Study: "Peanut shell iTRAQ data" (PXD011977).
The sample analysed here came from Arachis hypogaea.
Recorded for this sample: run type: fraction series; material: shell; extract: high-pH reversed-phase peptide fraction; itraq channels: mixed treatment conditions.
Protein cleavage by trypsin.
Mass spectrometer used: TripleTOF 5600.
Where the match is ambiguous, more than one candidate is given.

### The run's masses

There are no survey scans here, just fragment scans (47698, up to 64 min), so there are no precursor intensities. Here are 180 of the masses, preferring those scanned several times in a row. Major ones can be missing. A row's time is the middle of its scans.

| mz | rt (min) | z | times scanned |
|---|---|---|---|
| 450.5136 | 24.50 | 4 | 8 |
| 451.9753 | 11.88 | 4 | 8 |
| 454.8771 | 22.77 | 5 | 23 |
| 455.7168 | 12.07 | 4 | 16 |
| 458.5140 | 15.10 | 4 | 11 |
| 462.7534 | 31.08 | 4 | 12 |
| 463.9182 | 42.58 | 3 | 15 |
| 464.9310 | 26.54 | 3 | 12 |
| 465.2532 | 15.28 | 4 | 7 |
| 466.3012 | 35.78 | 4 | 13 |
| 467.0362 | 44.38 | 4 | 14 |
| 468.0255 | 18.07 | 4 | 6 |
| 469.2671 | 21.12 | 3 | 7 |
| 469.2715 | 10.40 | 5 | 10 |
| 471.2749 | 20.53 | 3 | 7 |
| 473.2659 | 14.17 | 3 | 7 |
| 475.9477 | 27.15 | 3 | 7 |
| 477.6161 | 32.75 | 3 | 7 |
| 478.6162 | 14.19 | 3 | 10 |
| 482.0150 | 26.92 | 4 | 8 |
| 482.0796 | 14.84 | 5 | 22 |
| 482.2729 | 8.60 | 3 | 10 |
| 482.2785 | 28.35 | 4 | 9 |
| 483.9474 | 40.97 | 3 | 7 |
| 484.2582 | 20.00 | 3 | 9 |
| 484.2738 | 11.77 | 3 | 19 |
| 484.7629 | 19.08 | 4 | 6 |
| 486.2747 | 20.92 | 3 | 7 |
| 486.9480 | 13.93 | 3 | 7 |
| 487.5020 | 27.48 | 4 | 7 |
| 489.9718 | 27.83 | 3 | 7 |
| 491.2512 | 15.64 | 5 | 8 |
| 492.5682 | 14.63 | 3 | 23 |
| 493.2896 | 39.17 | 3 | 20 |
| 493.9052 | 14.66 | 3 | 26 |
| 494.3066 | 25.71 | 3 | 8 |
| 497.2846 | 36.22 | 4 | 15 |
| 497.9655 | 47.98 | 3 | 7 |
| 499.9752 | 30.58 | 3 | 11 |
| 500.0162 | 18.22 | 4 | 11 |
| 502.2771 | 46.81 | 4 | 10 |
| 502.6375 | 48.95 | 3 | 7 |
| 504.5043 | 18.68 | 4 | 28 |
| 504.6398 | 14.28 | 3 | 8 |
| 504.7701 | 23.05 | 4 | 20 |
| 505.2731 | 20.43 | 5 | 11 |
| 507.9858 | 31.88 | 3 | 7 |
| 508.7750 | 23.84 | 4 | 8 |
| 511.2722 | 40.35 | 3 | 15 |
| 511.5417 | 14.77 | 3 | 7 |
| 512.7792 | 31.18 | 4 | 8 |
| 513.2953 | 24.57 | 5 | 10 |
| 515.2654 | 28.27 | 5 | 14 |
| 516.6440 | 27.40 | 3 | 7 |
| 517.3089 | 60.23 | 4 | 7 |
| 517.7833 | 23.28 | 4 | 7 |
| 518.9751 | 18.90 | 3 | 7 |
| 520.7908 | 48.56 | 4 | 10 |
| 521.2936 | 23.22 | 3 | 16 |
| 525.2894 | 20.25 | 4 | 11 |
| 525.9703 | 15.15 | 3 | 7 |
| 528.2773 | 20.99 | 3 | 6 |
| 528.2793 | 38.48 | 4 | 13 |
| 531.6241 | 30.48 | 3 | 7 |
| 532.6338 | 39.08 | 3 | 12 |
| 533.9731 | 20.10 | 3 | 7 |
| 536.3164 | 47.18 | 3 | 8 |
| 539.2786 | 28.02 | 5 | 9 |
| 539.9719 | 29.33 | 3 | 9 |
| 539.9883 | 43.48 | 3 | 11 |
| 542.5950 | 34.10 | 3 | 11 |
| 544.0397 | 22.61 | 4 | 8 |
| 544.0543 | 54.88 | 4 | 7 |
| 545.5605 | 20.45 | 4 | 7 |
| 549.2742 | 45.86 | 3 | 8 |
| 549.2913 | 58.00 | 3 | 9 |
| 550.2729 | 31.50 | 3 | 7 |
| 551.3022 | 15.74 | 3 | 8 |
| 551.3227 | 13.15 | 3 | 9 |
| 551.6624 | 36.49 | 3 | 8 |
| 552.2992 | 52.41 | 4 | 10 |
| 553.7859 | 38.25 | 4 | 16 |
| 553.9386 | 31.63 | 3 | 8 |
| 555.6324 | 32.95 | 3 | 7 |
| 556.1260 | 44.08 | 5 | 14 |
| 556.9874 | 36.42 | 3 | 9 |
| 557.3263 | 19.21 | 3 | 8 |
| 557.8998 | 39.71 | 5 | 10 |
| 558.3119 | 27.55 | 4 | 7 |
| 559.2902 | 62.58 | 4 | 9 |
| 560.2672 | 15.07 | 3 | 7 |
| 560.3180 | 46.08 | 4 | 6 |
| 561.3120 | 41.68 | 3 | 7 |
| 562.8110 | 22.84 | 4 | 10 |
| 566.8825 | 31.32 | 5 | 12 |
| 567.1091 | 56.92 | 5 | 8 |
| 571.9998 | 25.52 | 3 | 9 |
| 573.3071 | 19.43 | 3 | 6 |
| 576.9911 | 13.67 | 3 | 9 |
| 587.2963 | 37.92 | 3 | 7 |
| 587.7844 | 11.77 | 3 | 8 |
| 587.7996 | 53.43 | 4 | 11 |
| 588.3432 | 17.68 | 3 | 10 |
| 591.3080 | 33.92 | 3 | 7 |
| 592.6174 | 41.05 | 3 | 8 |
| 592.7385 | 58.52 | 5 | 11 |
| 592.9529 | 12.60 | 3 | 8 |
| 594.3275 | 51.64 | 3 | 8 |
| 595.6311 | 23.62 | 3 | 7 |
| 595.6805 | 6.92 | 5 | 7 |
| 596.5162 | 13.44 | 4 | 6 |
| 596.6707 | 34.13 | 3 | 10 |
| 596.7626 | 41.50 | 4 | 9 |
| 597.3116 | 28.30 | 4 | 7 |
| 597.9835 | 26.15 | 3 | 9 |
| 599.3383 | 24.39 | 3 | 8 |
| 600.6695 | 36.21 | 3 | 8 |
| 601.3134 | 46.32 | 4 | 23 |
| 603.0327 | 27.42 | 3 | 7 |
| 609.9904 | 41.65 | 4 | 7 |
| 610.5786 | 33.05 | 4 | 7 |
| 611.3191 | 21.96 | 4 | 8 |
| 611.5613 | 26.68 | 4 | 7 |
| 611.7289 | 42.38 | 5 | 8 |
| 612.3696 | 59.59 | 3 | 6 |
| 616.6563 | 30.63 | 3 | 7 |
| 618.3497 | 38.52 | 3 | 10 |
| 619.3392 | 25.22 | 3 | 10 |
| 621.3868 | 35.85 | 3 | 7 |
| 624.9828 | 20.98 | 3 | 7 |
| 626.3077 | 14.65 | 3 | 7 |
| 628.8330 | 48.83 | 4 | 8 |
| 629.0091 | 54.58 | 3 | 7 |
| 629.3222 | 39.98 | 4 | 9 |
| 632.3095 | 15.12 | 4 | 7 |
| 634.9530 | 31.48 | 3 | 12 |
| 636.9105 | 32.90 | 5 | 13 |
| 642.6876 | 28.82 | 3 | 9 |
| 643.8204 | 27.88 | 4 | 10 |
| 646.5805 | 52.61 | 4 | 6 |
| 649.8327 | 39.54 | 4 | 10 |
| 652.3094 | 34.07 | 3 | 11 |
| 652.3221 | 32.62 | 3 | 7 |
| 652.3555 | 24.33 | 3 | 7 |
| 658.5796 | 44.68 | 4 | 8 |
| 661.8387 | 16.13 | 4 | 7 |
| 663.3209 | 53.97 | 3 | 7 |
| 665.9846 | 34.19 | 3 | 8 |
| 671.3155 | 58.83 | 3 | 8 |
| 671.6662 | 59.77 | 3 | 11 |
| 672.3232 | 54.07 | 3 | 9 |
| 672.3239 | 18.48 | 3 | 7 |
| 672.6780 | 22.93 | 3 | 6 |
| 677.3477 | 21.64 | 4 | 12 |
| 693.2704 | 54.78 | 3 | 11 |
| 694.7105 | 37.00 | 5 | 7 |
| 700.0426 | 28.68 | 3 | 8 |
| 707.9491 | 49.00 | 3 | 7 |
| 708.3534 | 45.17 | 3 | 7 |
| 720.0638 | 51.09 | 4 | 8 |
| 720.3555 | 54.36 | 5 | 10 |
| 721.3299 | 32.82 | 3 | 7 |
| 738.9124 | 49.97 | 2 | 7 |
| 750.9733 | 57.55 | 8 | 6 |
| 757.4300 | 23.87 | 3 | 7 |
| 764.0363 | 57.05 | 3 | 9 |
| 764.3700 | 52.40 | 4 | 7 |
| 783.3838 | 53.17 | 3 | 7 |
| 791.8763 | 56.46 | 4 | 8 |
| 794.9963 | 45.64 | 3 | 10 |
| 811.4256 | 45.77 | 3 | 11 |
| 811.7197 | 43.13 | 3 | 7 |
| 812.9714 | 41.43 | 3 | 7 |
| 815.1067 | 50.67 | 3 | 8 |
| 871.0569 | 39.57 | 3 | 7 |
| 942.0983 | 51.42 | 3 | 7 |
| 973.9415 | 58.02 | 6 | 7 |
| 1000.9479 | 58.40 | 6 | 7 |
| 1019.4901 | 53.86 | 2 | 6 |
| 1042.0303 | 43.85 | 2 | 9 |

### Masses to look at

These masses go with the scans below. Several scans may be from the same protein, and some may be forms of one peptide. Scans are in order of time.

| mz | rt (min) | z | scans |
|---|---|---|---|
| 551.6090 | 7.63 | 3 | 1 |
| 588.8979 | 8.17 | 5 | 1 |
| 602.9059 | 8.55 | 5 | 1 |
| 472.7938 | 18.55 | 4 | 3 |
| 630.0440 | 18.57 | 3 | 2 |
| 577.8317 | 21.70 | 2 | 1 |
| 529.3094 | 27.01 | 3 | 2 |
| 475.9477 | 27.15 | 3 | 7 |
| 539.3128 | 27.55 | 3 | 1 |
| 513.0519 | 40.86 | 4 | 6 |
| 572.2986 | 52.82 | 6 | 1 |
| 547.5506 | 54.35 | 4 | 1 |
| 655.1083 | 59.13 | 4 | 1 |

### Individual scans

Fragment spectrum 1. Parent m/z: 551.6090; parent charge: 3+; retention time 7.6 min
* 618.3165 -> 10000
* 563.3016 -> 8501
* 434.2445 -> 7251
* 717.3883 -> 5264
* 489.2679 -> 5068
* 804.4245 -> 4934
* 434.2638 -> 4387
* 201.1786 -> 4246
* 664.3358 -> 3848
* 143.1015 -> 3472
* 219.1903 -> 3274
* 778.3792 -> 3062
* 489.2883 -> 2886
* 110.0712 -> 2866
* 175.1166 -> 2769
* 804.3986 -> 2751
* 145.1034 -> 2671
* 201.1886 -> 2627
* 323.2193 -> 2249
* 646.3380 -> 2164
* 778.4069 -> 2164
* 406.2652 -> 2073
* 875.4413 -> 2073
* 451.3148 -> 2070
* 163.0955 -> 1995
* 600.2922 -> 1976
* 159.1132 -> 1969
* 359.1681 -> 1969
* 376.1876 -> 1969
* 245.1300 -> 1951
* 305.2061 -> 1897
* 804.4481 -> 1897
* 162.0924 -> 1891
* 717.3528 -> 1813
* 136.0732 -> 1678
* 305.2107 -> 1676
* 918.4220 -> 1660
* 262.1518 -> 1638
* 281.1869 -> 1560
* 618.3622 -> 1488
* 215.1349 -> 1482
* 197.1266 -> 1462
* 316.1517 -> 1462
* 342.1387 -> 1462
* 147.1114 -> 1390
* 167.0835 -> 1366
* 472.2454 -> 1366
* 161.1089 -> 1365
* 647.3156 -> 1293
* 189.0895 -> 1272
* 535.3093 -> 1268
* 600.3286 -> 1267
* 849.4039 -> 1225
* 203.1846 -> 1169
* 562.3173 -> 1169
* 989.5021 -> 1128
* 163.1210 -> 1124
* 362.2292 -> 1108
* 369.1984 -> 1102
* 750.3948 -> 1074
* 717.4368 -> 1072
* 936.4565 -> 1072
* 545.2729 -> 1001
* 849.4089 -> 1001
Peaks accounted for:
m/z 175.12: y1+
m/z 262.15: y2+
m/z 376.19: y3+
m/z 489.27: y4+
m/z 618.32: y5+
m/z 717.39: y6+
m/z 804.42: y7+
m/z 875.44: y8+
m/z 989.50: y9+
m/z 434.26: b1+
m/z 563.30: b2+
m/z 664.34: b3+
m/z 778.38: b4+
m/z 849.41: b5+
m/z 936.46: b6+
m/z 245.13: y2-NH3+
m/z 359.17: y3-NH3+
m/z 472.25: y4-NH3+
m/z 600.29: y5-H2O+
m/z 545.27: b2-H2O+
m/z 646.34: b3-H2O+
m/z 918.42: b6-H2O+
m/z 406.27: a1+
m/z 535.31: a2+
m/z 750.39: a4+
m/z 316.15: internal SVE
m/z 305.21: tag ion
Call: [iTRAQ8plex]-EETNASVELNSR, 0.99
Source protein: protein disulfide-isomerase (Ahy_A07g031686, A0A445C4N5)

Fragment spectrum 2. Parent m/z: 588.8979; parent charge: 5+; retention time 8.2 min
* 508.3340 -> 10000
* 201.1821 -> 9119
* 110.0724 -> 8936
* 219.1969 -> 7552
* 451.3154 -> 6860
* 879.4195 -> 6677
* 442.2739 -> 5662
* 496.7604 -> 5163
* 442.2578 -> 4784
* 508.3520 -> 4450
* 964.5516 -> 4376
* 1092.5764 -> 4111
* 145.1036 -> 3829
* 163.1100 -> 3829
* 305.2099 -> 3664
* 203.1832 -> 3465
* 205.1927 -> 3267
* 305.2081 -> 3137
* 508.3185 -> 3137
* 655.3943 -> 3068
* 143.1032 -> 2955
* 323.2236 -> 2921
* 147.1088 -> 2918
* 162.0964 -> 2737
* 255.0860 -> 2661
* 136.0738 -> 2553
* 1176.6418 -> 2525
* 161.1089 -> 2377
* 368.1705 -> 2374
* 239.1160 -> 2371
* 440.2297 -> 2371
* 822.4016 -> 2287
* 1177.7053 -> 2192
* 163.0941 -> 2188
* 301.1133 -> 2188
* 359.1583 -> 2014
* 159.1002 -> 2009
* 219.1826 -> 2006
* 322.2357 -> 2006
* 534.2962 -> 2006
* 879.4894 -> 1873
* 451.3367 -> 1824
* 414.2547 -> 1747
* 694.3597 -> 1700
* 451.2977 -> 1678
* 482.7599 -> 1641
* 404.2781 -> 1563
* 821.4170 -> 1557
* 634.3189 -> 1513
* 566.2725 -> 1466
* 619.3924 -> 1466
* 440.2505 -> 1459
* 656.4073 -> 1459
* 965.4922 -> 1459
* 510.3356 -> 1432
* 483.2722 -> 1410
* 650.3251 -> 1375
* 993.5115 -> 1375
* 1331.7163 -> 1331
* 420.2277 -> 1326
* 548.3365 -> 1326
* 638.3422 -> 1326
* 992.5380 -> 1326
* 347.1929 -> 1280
Peaks accounted for:
m/z 451.32: y1+
m/z 508.33: y2+
m/z 655.39: y3+
m/z 442.27: b1+
m/z 347.19: b3++
m/z 822.40: b4+
m/z 879.42: b5+
m/z 440.23: b5++
m/z 992.54: b6+
m/z 496.76: b6++
m/z 638.34: b9++
m/z 821.42: b12++
m/z 420.23: y5-H2O++
m/z 965.49: y15-H2O++
m/z 301.11: internal NEG
m/z 110.07: imm H
m/z 305.21: tag ion
m/z 656.41: y3+ isotope
Call: [iTRAQ8plex]-HHNEGIVLATHQQQQGSDFGK[iTRAQ8plex] isolated at M+1, 0.70; else [iTRAQ8plex]-HHNEGIVLATHQQQQ[Deamidated]GSDFGK[iTRAQ8plex], 0.10; else [iTRAQ8plex]-HHNEGIVLATHQQQ[Deamidated]QGSDFGK[iTRAQ8plex], 0.10; else [iTRAQ8plex]-HHNEGIVLATHQQ[Deamidated]QQGSDFGK[iTRAQ8plex], 0.10
The 1 Da shift has two readings: isotope or deamidation.
Source protein: Fiber protein Fb34 (Ahy_B09g099895, A0A444XW64)

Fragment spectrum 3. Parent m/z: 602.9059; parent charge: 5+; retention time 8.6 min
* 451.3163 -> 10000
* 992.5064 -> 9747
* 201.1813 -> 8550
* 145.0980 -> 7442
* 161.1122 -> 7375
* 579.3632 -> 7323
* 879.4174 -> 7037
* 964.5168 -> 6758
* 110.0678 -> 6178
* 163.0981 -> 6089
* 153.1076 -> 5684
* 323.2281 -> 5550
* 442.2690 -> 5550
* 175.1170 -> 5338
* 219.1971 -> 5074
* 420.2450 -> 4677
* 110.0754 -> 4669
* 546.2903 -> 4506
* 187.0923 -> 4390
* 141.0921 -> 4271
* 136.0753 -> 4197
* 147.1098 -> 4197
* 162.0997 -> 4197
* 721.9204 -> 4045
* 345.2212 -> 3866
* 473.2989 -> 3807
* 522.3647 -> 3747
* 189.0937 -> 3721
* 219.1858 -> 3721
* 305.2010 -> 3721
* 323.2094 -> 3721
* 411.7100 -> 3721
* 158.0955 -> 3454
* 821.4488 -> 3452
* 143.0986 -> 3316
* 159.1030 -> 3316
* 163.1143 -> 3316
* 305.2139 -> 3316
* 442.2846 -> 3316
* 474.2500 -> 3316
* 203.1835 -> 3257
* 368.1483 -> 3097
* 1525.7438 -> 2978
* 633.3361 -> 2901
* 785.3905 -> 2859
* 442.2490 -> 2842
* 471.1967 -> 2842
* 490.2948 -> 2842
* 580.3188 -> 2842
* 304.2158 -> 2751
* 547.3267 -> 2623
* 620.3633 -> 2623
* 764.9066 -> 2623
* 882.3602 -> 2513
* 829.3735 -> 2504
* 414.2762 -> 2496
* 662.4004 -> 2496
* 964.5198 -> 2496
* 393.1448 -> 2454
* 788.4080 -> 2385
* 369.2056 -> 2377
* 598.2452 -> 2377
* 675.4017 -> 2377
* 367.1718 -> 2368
Peaks accounted for:
m/z 522.36: y2+
m/z 579.36: y3+
m/z 442.27: b1+
m/z 411.71: b4++
m/z 879.42: b5+
m/z 992.51: b6+
m/z 546.29: b7++
m/z 821.45: b12++
m/z 633.34: b14+++
m/z 414.28: a1+
m/z 964.52: a6+
m/z 110.07: imm H
m/z 305.21: tag ion
Call: [iTRAQ8plex]-HHNEGIVLATHQQQQGSDFGK[iTRAQ8plex]A, 0.90
Source protein: Fiber protein Fb34 (Ahy_B09g099895, A0A444XW64)

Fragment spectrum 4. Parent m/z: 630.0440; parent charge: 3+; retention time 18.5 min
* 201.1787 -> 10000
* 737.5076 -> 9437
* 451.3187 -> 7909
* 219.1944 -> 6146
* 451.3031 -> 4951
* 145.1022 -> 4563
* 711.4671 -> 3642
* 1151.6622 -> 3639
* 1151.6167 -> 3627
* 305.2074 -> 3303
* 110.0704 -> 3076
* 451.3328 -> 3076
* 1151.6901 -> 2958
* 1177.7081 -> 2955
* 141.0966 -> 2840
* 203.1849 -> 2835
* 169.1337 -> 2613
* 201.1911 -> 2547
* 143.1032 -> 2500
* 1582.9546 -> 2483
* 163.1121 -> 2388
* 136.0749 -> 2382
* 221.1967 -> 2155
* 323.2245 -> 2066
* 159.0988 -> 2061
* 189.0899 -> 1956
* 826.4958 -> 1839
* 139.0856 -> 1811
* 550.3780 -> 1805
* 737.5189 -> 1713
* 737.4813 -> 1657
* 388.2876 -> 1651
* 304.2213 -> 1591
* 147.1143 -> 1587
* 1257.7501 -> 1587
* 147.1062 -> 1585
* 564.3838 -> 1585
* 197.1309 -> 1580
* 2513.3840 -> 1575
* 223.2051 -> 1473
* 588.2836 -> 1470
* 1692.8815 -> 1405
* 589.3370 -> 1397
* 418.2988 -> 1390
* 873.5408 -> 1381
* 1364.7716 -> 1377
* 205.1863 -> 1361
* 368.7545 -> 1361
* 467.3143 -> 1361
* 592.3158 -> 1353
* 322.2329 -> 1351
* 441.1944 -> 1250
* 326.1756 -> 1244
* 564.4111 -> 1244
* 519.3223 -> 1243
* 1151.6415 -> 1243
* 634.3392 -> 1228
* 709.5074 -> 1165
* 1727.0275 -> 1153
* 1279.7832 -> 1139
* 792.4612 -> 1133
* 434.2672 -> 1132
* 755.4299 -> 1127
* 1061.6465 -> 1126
Peaks accounted for:
m/z 451.32: y1+
m/z 564.41: y2+
m/z 711.47: y3+
m/z 826.50: y4+
m/z 1151.66: y7+
m/z 737.51: b1+
m/z 467.31: b3++
m/z 1177.71: b5+
m/z 589.34: b5++
m/z 709.51: a1+
m/z 326.18: internal PVE
m/z 441.19: internal PVED
m/z 305.21: tag ion
Call: [iTRAQ8plex]-K[iTRAQ8plex]PVEDFLK[iTRAQ8plex], 0.99
Source protein: Complex III subunit II (Ahy_A03g014535, A0A445DY18)

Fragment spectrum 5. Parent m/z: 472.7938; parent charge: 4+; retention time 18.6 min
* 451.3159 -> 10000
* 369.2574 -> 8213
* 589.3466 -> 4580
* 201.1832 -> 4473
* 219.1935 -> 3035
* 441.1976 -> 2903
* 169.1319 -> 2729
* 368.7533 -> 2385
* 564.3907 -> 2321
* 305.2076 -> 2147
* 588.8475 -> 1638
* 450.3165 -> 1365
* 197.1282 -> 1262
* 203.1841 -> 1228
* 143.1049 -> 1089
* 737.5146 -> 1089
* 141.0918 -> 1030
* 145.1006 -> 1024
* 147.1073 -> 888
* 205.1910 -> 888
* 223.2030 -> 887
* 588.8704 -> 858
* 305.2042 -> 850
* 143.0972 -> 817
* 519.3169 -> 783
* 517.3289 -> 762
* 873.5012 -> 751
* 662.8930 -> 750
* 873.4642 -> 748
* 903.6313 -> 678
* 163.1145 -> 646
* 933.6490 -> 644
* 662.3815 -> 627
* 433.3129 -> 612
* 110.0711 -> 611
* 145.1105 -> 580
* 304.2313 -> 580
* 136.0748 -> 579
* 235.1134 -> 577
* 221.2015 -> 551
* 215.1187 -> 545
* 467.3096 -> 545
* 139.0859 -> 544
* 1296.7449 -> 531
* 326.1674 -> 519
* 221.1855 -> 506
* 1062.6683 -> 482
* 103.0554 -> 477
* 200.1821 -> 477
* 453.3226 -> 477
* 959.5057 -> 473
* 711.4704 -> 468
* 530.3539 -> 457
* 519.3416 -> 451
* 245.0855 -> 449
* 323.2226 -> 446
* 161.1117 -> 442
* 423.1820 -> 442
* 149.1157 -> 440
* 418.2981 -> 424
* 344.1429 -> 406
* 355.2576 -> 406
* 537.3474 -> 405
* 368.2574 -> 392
The same neutral mass as scan 4, in a different charge state and at about the same time. The peaks in common include scan 4's b1+, b3++, b5++, y1+ and y3+.
Peaks accounted for:
m/z 451.32: y1+
m/z 564.39: y2+
m/z 711.47: y3+
m/z 737.51: b1+
m/z 369.26: b1++
m/z 933.65: b3+
m/z 467.31: b3++
m/z 1062.67: b4+
m/z 589.35: b5++
m/z 662.89: b6++
m/z 326.17: internal PVE
m/z 344.14: internal VED
m/z 441.20: internal PVED
m/z 305.21: tag ion
Call: [iTRAQ8plex]-K[iTRAQ8plex]PVEDFLK[iTRAQ8plex], 0.99
Source protein: Complex III subunit II (Ahy_A03g014535, A0A445DY18)

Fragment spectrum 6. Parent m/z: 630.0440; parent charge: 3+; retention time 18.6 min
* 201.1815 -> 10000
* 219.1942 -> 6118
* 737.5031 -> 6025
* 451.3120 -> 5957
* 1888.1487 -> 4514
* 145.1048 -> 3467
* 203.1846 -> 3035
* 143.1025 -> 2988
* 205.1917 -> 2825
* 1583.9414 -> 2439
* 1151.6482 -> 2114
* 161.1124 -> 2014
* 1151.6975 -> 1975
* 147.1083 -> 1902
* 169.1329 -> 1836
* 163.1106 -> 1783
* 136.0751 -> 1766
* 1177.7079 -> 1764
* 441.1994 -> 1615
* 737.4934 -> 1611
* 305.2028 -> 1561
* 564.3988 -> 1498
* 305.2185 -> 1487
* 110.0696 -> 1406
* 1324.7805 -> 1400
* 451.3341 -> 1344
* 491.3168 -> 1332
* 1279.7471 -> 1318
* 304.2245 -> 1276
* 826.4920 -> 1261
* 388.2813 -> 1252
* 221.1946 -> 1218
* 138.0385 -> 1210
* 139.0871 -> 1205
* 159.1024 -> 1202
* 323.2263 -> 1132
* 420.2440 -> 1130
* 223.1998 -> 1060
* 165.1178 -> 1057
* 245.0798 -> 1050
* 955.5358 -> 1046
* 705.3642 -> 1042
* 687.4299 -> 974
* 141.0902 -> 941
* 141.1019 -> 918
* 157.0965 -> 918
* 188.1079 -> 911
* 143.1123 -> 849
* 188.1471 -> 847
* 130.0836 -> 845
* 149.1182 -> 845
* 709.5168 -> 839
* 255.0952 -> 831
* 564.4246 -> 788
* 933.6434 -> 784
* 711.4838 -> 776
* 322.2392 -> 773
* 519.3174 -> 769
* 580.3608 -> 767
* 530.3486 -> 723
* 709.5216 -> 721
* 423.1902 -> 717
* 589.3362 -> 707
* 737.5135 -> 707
Same precursor as scan 4 and at about the same time. Shared peaks include that scan's b1+, b5+, b5++, y1+, y2+, y3+, y4+ and y7+.
Peaks accounted for:
m/z 451.31: y1+
m/z 564.40: y2+
m/z 711.48: y3+
m/z 826.49: y4+
m/z 955.54: y5+
m/z 1151.65: y7+
m/z 737.51: b1+
m/z 933.64: b3+
m/z 1177.71: b5+
m/z 589.34: b5++
m/z 1324.78: b6+
m/z 580.36: b5-H2O++
m/z 709.52: a1+
m/z 1888.15: prec+
Call: [iTRAQ8plex]-K[iTRAQ8plex]PVEDFLK[iTRAQ8plex], 0.99
Source protein: Complex III subunit II (Ahy_A03g014535, A0A445DY18)

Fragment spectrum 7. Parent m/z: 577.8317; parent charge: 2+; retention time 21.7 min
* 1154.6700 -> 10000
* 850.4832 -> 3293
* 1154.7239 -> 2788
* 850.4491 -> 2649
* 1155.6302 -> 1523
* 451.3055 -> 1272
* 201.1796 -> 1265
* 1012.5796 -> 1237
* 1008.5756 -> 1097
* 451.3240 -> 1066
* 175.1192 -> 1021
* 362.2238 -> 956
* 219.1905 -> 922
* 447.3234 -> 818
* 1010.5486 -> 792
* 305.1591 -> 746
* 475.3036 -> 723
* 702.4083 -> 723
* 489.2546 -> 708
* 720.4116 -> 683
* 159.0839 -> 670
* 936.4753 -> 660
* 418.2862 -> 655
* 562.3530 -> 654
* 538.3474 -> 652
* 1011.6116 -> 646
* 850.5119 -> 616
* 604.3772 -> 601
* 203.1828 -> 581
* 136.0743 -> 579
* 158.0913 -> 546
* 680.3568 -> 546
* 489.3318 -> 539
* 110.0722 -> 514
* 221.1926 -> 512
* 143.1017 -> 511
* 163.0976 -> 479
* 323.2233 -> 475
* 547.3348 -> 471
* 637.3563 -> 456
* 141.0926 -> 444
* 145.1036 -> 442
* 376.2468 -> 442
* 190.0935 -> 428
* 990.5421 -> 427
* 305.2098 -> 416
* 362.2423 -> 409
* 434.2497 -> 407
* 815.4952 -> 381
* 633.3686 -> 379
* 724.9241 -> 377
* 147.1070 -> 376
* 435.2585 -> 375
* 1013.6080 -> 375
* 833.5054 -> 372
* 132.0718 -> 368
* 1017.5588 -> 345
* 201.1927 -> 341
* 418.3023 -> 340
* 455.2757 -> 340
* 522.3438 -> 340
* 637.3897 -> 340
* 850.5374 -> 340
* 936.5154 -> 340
Peaks accounted for:
m/z 175.12: y1+
m/z 435.26: y3+
m/z 680.36: y6+
m/z 362.24: b1+
m/z 475.30: b2+
m/z 562.35: b3+
m/z 633.37: b4+
m/z 720.41: b5+
m/z 833.51: b6+
m/z 158.09: y1-NH3+
m/z 305.16: y2-NH3+
m/z 702.41: b5-H2O+
m/z 815.50: b6-H2O+
m/z 447.32: a2+
m/z 1154.67: prec+
m/z 305.21: tag ion
Call: [iTRAQ8plex]-GISASLFR, 0.99
Source protein: Peptidase A1 domain-containing protein (Ahy_B02g057577, A0A445ACL8)

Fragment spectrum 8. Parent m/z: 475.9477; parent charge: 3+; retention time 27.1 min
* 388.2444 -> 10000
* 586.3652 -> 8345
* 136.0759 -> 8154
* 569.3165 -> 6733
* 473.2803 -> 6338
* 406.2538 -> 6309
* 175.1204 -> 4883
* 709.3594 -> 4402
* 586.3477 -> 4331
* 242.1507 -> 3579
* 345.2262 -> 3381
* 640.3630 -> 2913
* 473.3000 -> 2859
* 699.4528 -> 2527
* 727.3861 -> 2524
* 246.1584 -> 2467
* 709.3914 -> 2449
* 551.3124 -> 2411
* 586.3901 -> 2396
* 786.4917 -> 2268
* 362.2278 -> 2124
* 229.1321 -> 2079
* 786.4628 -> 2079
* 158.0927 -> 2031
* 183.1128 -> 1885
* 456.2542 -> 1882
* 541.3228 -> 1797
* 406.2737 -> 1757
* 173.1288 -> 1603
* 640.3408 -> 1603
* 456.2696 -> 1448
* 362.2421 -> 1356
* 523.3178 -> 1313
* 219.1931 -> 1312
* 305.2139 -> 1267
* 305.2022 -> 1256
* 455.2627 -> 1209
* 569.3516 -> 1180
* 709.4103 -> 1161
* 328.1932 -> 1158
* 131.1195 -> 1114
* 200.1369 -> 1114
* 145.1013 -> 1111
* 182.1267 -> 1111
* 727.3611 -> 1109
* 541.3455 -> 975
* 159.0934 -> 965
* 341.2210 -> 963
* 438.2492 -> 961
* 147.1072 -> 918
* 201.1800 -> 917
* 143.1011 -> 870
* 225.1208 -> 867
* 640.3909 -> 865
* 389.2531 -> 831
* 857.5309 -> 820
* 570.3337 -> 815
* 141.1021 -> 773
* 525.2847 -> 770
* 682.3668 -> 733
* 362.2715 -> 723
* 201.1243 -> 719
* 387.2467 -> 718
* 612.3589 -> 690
Peaks accounted for:
m/z 175.12: y1+
m/z 246.16: y2+
m/z 345.23: y3+
m/z 473.28: y4+
m/z 586.37: y5+
m/z 699.45: y6+
m/z 786.49: y7+
m/z 857.53: y8+
m/z 406.25: b1+
m/z 569.32: b2+
m/z 640.36: b3+
m/z 727.39: b4+
m/z 158.09: y1-NH3+
m/z 229.13: y2-NH3+
m/z 328.19: y3-NH3+
m/z 456.25: y4-NH3+
m/z 569.35: y5-NH3+
m/z 551.31: b2-H2O+
m/z 709.39: b4-H2O+
m/z 541.32: a2+
m/z 612.36: a3+
m/z 173.13: internal SI-CO
m/z 183.11: internal SI-H2O
m/z 201.12: internal SI
m/z 242.15: internal LQ
m/z 341.22: internal LQV
m/z 136.08: imm Y
m/z 305.21: tag ion
Call: [iTRAQ8plex]-TYASILQVAR, 0.99
Source protein: G3BP-like protein (Ahy_A06g027802, A0A445CPT4)

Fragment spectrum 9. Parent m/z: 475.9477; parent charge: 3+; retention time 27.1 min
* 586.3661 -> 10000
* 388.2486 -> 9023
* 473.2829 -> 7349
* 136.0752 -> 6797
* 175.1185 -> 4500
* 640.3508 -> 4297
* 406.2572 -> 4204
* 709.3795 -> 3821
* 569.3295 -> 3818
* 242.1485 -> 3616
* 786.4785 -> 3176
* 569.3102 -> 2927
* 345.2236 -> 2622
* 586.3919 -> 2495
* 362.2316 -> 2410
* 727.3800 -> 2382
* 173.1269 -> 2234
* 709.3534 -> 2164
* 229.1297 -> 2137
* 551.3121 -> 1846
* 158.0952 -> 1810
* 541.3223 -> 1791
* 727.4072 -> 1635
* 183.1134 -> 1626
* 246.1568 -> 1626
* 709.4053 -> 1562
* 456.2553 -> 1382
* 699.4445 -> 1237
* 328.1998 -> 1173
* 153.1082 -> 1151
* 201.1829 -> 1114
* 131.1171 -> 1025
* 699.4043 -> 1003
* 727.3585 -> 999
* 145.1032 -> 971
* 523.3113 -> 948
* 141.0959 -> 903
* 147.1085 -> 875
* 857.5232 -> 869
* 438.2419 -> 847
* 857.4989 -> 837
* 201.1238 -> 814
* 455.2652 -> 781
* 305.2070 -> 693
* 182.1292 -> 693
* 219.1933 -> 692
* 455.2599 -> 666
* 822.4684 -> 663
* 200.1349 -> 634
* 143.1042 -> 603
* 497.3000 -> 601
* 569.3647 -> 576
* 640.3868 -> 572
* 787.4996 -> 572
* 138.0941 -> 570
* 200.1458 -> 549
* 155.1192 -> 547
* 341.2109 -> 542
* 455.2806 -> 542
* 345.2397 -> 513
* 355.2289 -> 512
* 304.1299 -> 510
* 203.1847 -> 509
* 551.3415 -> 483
Same precursor as scan 8 and at about the same time. Shared peaks include scan 8's y1+, y2+, y3+, y4+, y5+, y6+, y7+ and y8+.
Peaks accounted for:
m/z 175.12: y1+
m/z 246.16: y2+
m/z 345.22: y3+
m/z 473.28: y4+
m/z 586.37: y5+
m/z 699.44: y6+
m/z 786.48: y7+
m/z 857.52: y8+
m/z 406.26: b1+
m/z 569.33: b2+
m/z 640.35: b3+
m/z 727.38: b4+
m/z 158.10: y1-NH3+
m/z 229.13: y2-NH3+
m/z 328.20: y3-NH3+
m/z 455.27: y4-H2O+
m/z 456.26: y4-NH3+
m/z 551.31: b2-H2O+
m/z 709.38: b4-H2O+
m/z 822.47: b5-H2O+
m/z 541.32: a2+
m/z 699.40: a4+
m/z 173.13: internal SI-CO
m/z 183.11: internal SI-H2O
m/z 201.12: internal SI
m/z 242.15: internal LQ
m/z 355.23: internal ILQ
m/z 136.08: imm Y
m/z 305.21: tag ion
Call: [iTRAQ8plex]-TYASILQVAR, 0.99
Source protein: G3BP-like protein (Ahy_A06g027802, A0A445CPT4)

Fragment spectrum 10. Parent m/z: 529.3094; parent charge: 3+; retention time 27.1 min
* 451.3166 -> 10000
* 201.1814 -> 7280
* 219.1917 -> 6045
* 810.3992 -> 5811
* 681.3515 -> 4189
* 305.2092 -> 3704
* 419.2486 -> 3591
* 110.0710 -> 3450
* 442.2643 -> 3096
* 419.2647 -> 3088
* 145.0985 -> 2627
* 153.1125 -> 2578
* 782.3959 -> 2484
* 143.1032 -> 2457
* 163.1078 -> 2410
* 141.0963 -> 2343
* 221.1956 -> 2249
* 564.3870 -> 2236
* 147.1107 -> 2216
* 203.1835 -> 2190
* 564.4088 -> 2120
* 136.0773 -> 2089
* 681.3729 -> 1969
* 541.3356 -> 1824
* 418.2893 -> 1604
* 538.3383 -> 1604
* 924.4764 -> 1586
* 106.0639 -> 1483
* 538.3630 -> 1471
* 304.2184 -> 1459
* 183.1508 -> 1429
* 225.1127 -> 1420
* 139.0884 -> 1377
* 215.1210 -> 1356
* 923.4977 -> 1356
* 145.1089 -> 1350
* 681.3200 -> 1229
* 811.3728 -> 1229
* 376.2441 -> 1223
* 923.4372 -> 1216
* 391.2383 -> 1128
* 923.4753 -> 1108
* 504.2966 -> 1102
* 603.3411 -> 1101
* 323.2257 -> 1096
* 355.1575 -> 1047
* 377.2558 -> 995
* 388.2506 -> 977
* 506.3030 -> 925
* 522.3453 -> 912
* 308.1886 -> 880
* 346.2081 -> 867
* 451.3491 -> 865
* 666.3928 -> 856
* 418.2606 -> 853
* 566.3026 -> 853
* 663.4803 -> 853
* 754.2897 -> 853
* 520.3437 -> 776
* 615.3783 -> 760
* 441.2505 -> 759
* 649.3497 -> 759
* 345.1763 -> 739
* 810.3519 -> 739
Peaks accounted for:
m/z 451.32: y1+
m/z 564.41: y2+
m/z 663.48: y3+
m/z 419.25: b1+
m/z 566.30: b2+
m/z 681.35: b3+
m/z 810.40: b4+
m/z 923.48: b5+
m/z 538.34: a2+
m/z 782.40: a4+
m/z 305.21: tag ion
Call: [iTRAQ8plex]-NFDELVIK[iTRAQ8plex], 0.99
Source protein: protein disulfide-isomerase (Ahy_A07g031686, A0A445C4N5)

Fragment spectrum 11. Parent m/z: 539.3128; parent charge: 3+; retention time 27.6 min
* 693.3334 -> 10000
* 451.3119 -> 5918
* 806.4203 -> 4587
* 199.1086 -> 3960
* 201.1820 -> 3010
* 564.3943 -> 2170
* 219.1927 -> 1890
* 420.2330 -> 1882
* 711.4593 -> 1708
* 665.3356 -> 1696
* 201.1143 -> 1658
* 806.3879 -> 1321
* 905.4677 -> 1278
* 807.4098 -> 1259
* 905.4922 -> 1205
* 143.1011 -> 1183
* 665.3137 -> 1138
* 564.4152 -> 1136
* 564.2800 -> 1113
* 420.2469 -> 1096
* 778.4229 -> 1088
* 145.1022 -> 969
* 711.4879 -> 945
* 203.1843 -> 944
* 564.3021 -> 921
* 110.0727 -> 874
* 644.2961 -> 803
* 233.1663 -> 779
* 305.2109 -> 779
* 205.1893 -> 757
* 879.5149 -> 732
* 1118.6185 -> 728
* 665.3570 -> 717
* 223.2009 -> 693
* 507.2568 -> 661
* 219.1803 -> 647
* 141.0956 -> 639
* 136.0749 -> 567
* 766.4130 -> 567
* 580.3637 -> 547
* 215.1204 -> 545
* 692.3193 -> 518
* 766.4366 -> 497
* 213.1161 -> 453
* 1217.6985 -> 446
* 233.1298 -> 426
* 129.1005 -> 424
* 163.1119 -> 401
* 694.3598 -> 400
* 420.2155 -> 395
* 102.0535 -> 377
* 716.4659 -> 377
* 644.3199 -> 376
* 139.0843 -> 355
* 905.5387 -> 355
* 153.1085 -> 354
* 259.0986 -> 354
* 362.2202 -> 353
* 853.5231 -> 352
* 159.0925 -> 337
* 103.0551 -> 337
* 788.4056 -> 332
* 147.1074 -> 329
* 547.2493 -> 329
Peaks accounted for:
m/z 451.31: y1+
m/z 564.39: y2+
m/z 711.46: y3+
m/z 420.23: b1+
m/z 507.26: b2+
m/z 564.30: b3+
m/z 693.33: b4+
m/z 806.42: b5+
m/z 905.49: b6+
m/z 788.41: b5-H2O+
m/z 665.34: a4+
m/z 778.42: a5+
m/z 102.05: imm E
m/z 305.21: tag ion
m/z 807.41: b5+ isotope
Call: [iTRAQ8plex]-DSGELVFLK[iTRAQ8plex], 0.99
Source protein: HMG-Y-related protein A (Ahy_A07g032173, A0A445C661)

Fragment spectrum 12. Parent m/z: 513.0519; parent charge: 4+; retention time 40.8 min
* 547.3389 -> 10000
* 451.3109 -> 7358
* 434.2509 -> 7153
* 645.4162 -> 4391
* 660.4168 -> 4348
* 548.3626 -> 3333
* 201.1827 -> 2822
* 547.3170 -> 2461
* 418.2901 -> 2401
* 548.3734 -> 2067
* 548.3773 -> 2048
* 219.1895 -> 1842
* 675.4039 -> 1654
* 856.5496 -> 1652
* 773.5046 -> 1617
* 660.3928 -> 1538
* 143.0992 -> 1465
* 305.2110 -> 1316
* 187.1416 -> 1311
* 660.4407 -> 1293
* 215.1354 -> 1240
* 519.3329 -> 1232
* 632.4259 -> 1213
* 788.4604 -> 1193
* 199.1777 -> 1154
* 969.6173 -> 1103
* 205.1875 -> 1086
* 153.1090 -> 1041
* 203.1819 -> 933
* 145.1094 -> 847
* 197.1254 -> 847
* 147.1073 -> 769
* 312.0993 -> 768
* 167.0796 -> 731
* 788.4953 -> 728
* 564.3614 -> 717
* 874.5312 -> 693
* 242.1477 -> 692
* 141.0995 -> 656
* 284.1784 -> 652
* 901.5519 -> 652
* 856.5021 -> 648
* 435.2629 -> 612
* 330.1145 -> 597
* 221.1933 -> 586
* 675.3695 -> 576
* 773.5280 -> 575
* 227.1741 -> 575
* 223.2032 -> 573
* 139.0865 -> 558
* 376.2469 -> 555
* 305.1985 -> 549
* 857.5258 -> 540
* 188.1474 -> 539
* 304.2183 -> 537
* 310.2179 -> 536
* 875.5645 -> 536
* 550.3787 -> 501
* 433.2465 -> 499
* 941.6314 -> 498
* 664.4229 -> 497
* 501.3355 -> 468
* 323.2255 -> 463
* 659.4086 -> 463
Peaks accounted for:
m/z 451.31: y1+
m/z 548.37: y2+
m/z 645.42: y3+
m/z 323.23: y3++
m/z 434.25: b1+
m/z 547.34: b2+
m/z 660.42: b3+
m/z 773.50: b4+
m/z 874.53: b5+
m/z 856.55: b5-H2O+
m/z 969.62: b6-H2O+
m/z 519.33: a2+
m/z 632.43: a3+
m/z 187.14: internal LT-CO
m/z 197.13: internal LT-H2O
m/z 199.18: internal LL-CO
m/z 215.14: internal LT
m/z 227.17: internal LL
m/z 242.15: internal LQ
m/z 305.21: tag ion
Call: [iTRAQ8plex]-ELLLTLQMSAPPK[iTRAQ8plex], 0.99
Source protein: C3H1-type domain-containing protein (Ahy_A06g026645, A0A445CL62)

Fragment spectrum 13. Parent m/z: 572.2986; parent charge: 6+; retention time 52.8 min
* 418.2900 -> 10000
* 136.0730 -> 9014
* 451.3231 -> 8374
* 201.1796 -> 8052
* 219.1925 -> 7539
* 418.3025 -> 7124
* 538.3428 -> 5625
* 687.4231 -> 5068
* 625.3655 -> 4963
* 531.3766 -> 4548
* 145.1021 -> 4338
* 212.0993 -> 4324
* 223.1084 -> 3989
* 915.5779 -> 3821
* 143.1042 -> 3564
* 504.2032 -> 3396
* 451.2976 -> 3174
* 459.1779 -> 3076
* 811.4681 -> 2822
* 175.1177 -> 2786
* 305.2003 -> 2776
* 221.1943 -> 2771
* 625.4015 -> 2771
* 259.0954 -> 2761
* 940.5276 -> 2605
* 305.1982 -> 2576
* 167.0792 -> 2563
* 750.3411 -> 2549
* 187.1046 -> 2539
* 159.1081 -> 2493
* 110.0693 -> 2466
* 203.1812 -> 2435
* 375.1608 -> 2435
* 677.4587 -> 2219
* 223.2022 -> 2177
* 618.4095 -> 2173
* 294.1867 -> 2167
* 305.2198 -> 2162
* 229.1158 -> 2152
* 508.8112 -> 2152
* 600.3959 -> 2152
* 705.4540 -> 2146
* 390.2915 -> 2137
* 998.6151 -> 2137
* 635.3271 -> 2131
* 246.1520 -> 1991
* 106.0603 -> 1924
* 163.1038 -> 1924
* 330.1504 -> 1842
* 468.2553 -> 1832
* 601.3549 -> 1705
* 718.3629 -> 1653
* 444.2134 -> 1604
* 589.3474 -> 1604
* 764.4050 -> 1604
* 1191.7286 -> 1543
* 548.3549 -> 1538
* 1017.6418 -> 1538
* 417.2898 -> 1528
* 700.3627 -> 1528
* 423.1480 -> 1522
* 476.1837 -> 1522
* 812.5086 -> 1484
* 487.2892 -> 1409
Peaks accounted for:
m/z 451.32: y1+
m/z 538.34: y2+
m/z 625.37: y3+
m/z 811.47: y5+
m/z 940.53: y6+
m/z 418.30: b1+
m/z 531.38: b2+
m/z 618.41: b3+
m/z 705.45: b4+
m/z 915.58: b6+
m/z 600.40: b3-H2O+
m/z 687.42: b4-H2O+
m/z 998.62: b7-H2O+
m/z 390.29: a1+
m/z 375.16: internal PNY
m/z 423.15: internal SYGD
m/z 504.20: internal PNYE
m/z 136.07: imm Y
Call: [iTRAQ8plex]-LISSPLTMASYGDVIYVPNYESVSSK[iTRAQ8plex], 0.90
Source protein: Complex III subunit II (Ahy_A03g014535, A0A445DY18)

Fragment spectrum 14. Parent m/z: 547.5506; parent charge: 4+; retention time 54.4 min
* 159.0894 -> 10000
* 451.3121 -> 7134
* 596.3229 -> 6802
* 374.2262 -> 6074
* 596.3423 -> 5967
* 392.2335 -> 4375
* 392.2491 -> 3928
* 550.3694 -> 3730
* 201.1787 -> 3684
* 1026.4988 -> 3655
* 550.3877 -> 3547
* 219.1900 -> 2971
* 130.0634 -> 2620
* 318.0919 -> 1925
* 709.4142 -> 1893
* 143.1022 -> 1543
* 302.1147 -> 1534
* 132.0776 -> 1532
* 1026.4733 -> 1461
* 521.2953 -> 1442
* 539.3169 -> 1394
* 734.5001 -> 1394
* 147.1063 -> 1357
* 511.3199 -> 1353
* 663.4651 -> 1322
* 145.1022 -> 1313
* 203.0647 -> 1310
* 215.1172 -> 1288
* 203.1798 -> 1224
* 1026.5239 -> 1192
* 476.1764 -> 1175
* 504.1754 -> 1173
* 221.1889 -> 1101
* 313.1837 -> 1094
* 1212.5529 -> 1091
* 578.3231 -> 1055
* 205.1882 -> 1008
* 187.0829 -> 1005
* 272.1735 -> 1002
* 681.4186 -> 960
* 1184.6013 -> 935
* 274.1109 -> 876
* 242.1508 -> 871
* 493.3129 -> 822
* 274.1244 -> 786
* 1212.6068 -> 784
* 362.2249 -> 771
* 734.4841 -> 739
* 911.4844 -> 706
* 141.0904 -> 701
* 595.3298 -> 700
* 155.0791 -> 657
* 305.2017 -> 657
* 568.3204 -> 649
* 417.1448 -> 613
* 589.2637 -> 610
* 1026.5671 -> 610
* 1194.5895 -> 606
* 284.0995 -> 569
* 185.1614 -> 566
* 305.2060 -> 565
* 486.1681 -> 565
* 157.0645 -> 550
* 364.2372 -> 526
Peaks accounted for:
m/z 451.31: y1+
m/z 550.39: y2+
m/z 663.47: y3+
m/z 734.50: y4+
m/z 392.25: b1+
m/z 539.32: b2+
m/z 596.34: b3+
m/z 709.41: b4+
m/z 911.48: b6+
m/z 1026.50: b7+
m/z 1212.61: b8+
m/z 521.30: b2-H2O+
m/z 578.32: b3-H2O+
m/z 1194.59: b8-H2O+
m/z 364.24: a1+
m/z 511.32: a2+
m/z 568.32: a3+
m/z 681.42: a4+
m/z 1184.60: a8+
m/z 203.06: internal SD
m/z 242.15: internal IQ
m/z 274.12: internal DW-CO
m/z 302.11: internal DW
m/z 313.18: internal IQA
m/z 318.09: internal SDD
m/z 417.14: internal DDW
m/z 504.18: internal SDDW
m/z 159.09: imm W
Call: [iTRAQ8plex]-SFGLSDDWIQALVK[iTRAQ8plex], 0.99
Source protein: Pro-apoptotic serine protease NMA111 (Ahy_A03g011350, A0A445DQH7)

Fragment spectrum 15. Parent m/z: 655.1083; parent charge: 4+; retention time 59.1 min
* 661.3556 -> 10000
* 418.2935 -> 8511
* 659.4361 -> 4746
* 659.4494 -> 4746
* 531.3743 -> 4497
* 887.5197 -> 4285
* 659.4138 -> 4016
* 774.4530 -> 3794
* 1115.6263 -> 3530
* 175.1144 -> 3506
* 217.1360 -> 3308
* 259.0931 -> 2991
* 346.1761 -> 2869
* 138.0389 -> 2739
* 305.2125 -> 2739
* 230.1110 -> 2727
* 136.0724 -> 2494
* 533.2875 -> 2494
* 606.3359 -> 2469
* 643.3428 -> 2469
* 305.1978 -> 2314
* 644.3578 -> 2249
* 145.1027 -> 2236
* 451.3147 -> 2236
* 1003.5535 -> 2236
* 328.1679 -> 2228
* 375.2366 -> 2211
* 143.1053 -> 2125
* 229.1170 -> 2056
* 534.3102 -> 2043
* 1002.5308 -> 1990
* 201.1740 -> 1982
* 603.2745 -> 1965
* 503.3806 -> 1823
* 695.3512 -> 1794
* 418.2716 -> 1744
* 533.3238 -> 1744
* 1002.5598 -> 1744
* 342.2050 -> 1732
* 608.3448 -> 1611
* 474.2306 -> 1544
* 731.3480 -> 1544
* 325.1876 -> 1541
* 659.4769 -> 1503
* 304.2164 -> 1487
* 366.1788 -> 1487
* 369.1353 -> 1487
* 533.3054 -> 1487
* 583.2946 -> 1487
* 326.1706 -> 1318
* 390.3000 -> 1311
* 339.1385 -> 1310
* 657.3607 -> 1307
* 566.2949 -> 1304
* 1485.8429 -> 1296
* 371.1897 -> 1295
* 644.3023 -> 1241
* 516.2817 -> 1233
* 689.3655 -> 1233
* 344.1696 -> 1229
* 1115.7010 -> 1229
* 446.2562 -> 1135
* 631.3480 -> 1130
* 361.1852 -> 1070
Peaks accounted for:
m/z 175.11: y1+
m/z 375.24: y3+
m/z 446.26: y4+
m/z 533.31: y5+
m/z 661.36: y6+
m/z 774.45: y7+
m/z 887.52: y8+
m/z 1002.56: y9+
m/z 1115.63: y10+
m/z 1485.84: y13+
m/z 418.29: b1+
m/z 531.37: b2+
m/z 659.44: b3+
m/z 516.28: y5-NH3+
m/z 643.34: y6-H2O+
m/z 644.36: y6-NH3+
m/z 606.34: y11-NH3++
m/z 390.30: a1+
m/z 503.38: a2+
m/z 229.12: internal ID
m/z 230.11: internal TQ
m/z 328.17: internal PFT-H2O
m/z 342.21: internal LID
m/z 346.18: internal PFT
m/z 371.19: internal EQL
m/z 474.23: internal QPFT
m/z 603.27: internal PFTQE
m/z 305.21: tag ion
Call: [iTRAQ8plex]-ILQPFTQEQLIDLLQSASLR, 0.99
Source protein: RRM domain-containing protein (Ahy_B03g063115, A0A444ZWB2)

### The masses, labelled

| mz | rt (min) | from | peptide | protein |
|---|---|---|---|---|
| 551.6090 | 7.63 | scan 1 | [iTRAQ8plex]-EETNASVELNSR | protein disulfide-isomerase (A0A445C4N5) |
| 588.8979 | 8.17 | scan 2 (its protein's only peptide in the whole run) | [iTRAQ8plex]-HHNEGIVLATHQQQQGSDFGK[iTRAQ8plex] isolated at M+1 (uncertain) | Fiber protein Fb34 (A0A444XW64) (rests on one peptide) |
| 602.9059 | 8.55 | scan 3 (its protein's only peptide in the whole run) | [iTRAQ8plex]-HHNEGIVLATHQQQQGSDFGK[iTRAQ8plex]A | Fiber protein Fb34 (A0A444XW64) (rests on one peptide) |
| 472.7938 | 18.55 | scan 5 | [iTRAQ8plex]-K[iTRAQ8plex]PVEDFLK[iTRAQ8plex] | Complex III subunit II (A0A445DY18) |
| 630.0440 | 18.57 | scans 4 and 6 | [iTRAQ8plex]-K[iTRAQ8plex]PVEDFLK[iTRAQ8plex] | Complex III subunit II (A0A445DY18) |
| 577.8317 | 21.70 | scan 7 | [iTRAQ8plex]-GISASLFR | Peptidase A1 domain-containing protein (A0A445ACL8) |
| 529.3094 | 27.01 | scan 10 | [iTRAQ8plex]-NFDELVIK[iTRAQ8plex] | protein disulfide-isomerase (A0A445C4N5) |
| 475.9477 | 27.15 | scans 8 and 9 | [iTRAQ8plex]-TYASILQVAR | G3BP-like protein (A0A445CPT4) |
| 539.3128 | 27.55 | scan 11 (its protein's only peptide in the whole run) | [iTRAQ8plex]-DSGELVFLK[iTRAQ8plex] | HMG-Y-related protein A (A0A445C661) (rests on one peptide) |
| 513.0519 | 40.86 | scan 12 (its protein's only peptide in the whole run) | [iTRAQ8plex]-ELLLTLQMSAPPK[iTRAQ8plex] | C3H1-type domain-containing protein (A0A445CL62) (rests on one peptide) |
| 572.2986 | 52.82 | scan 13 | [iTRAQ8plex]-LISSPLTMASYGDVIYVPNYESVSSK[iTRAQ8plex] | Complex III subunit II (A0A445DY18) |
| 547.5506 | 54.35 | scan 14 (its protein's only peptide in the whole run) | [iTRAQ8plex]-SFGLSDDWIQALVK[iTRAQ8plex] | Pro-apoptotic serine protease NMA111 (A0A445DQH7) (rests on one peptide) |
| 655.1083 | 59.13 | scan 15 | [iTRAQ8plex]-ILQPFTQEQLIDLLQSASLR | RRM domain-containing protein (A0A444ZWB2) |

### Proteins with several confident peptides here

- Scans 1 and 10: 2 peptides of protein disulfide-isomerase (Ahy_A07g031686, A0A445C4N5). These scans cover residues 159-178 of its 438 residues.
- Scans 2 and 3: 2 peptides of Fiber protein Fb34 (Ahy_B09g099895, A0A444XW64). These scans cover residues 174-195 of its 195 residues.
- Scans 4, 5, 6 and 13: 2 peptides of Complex III subunit II (Ahy_A03g014535, A0A445DY18). These scans cover residues 462-469 and 486-511 of its 515 residues.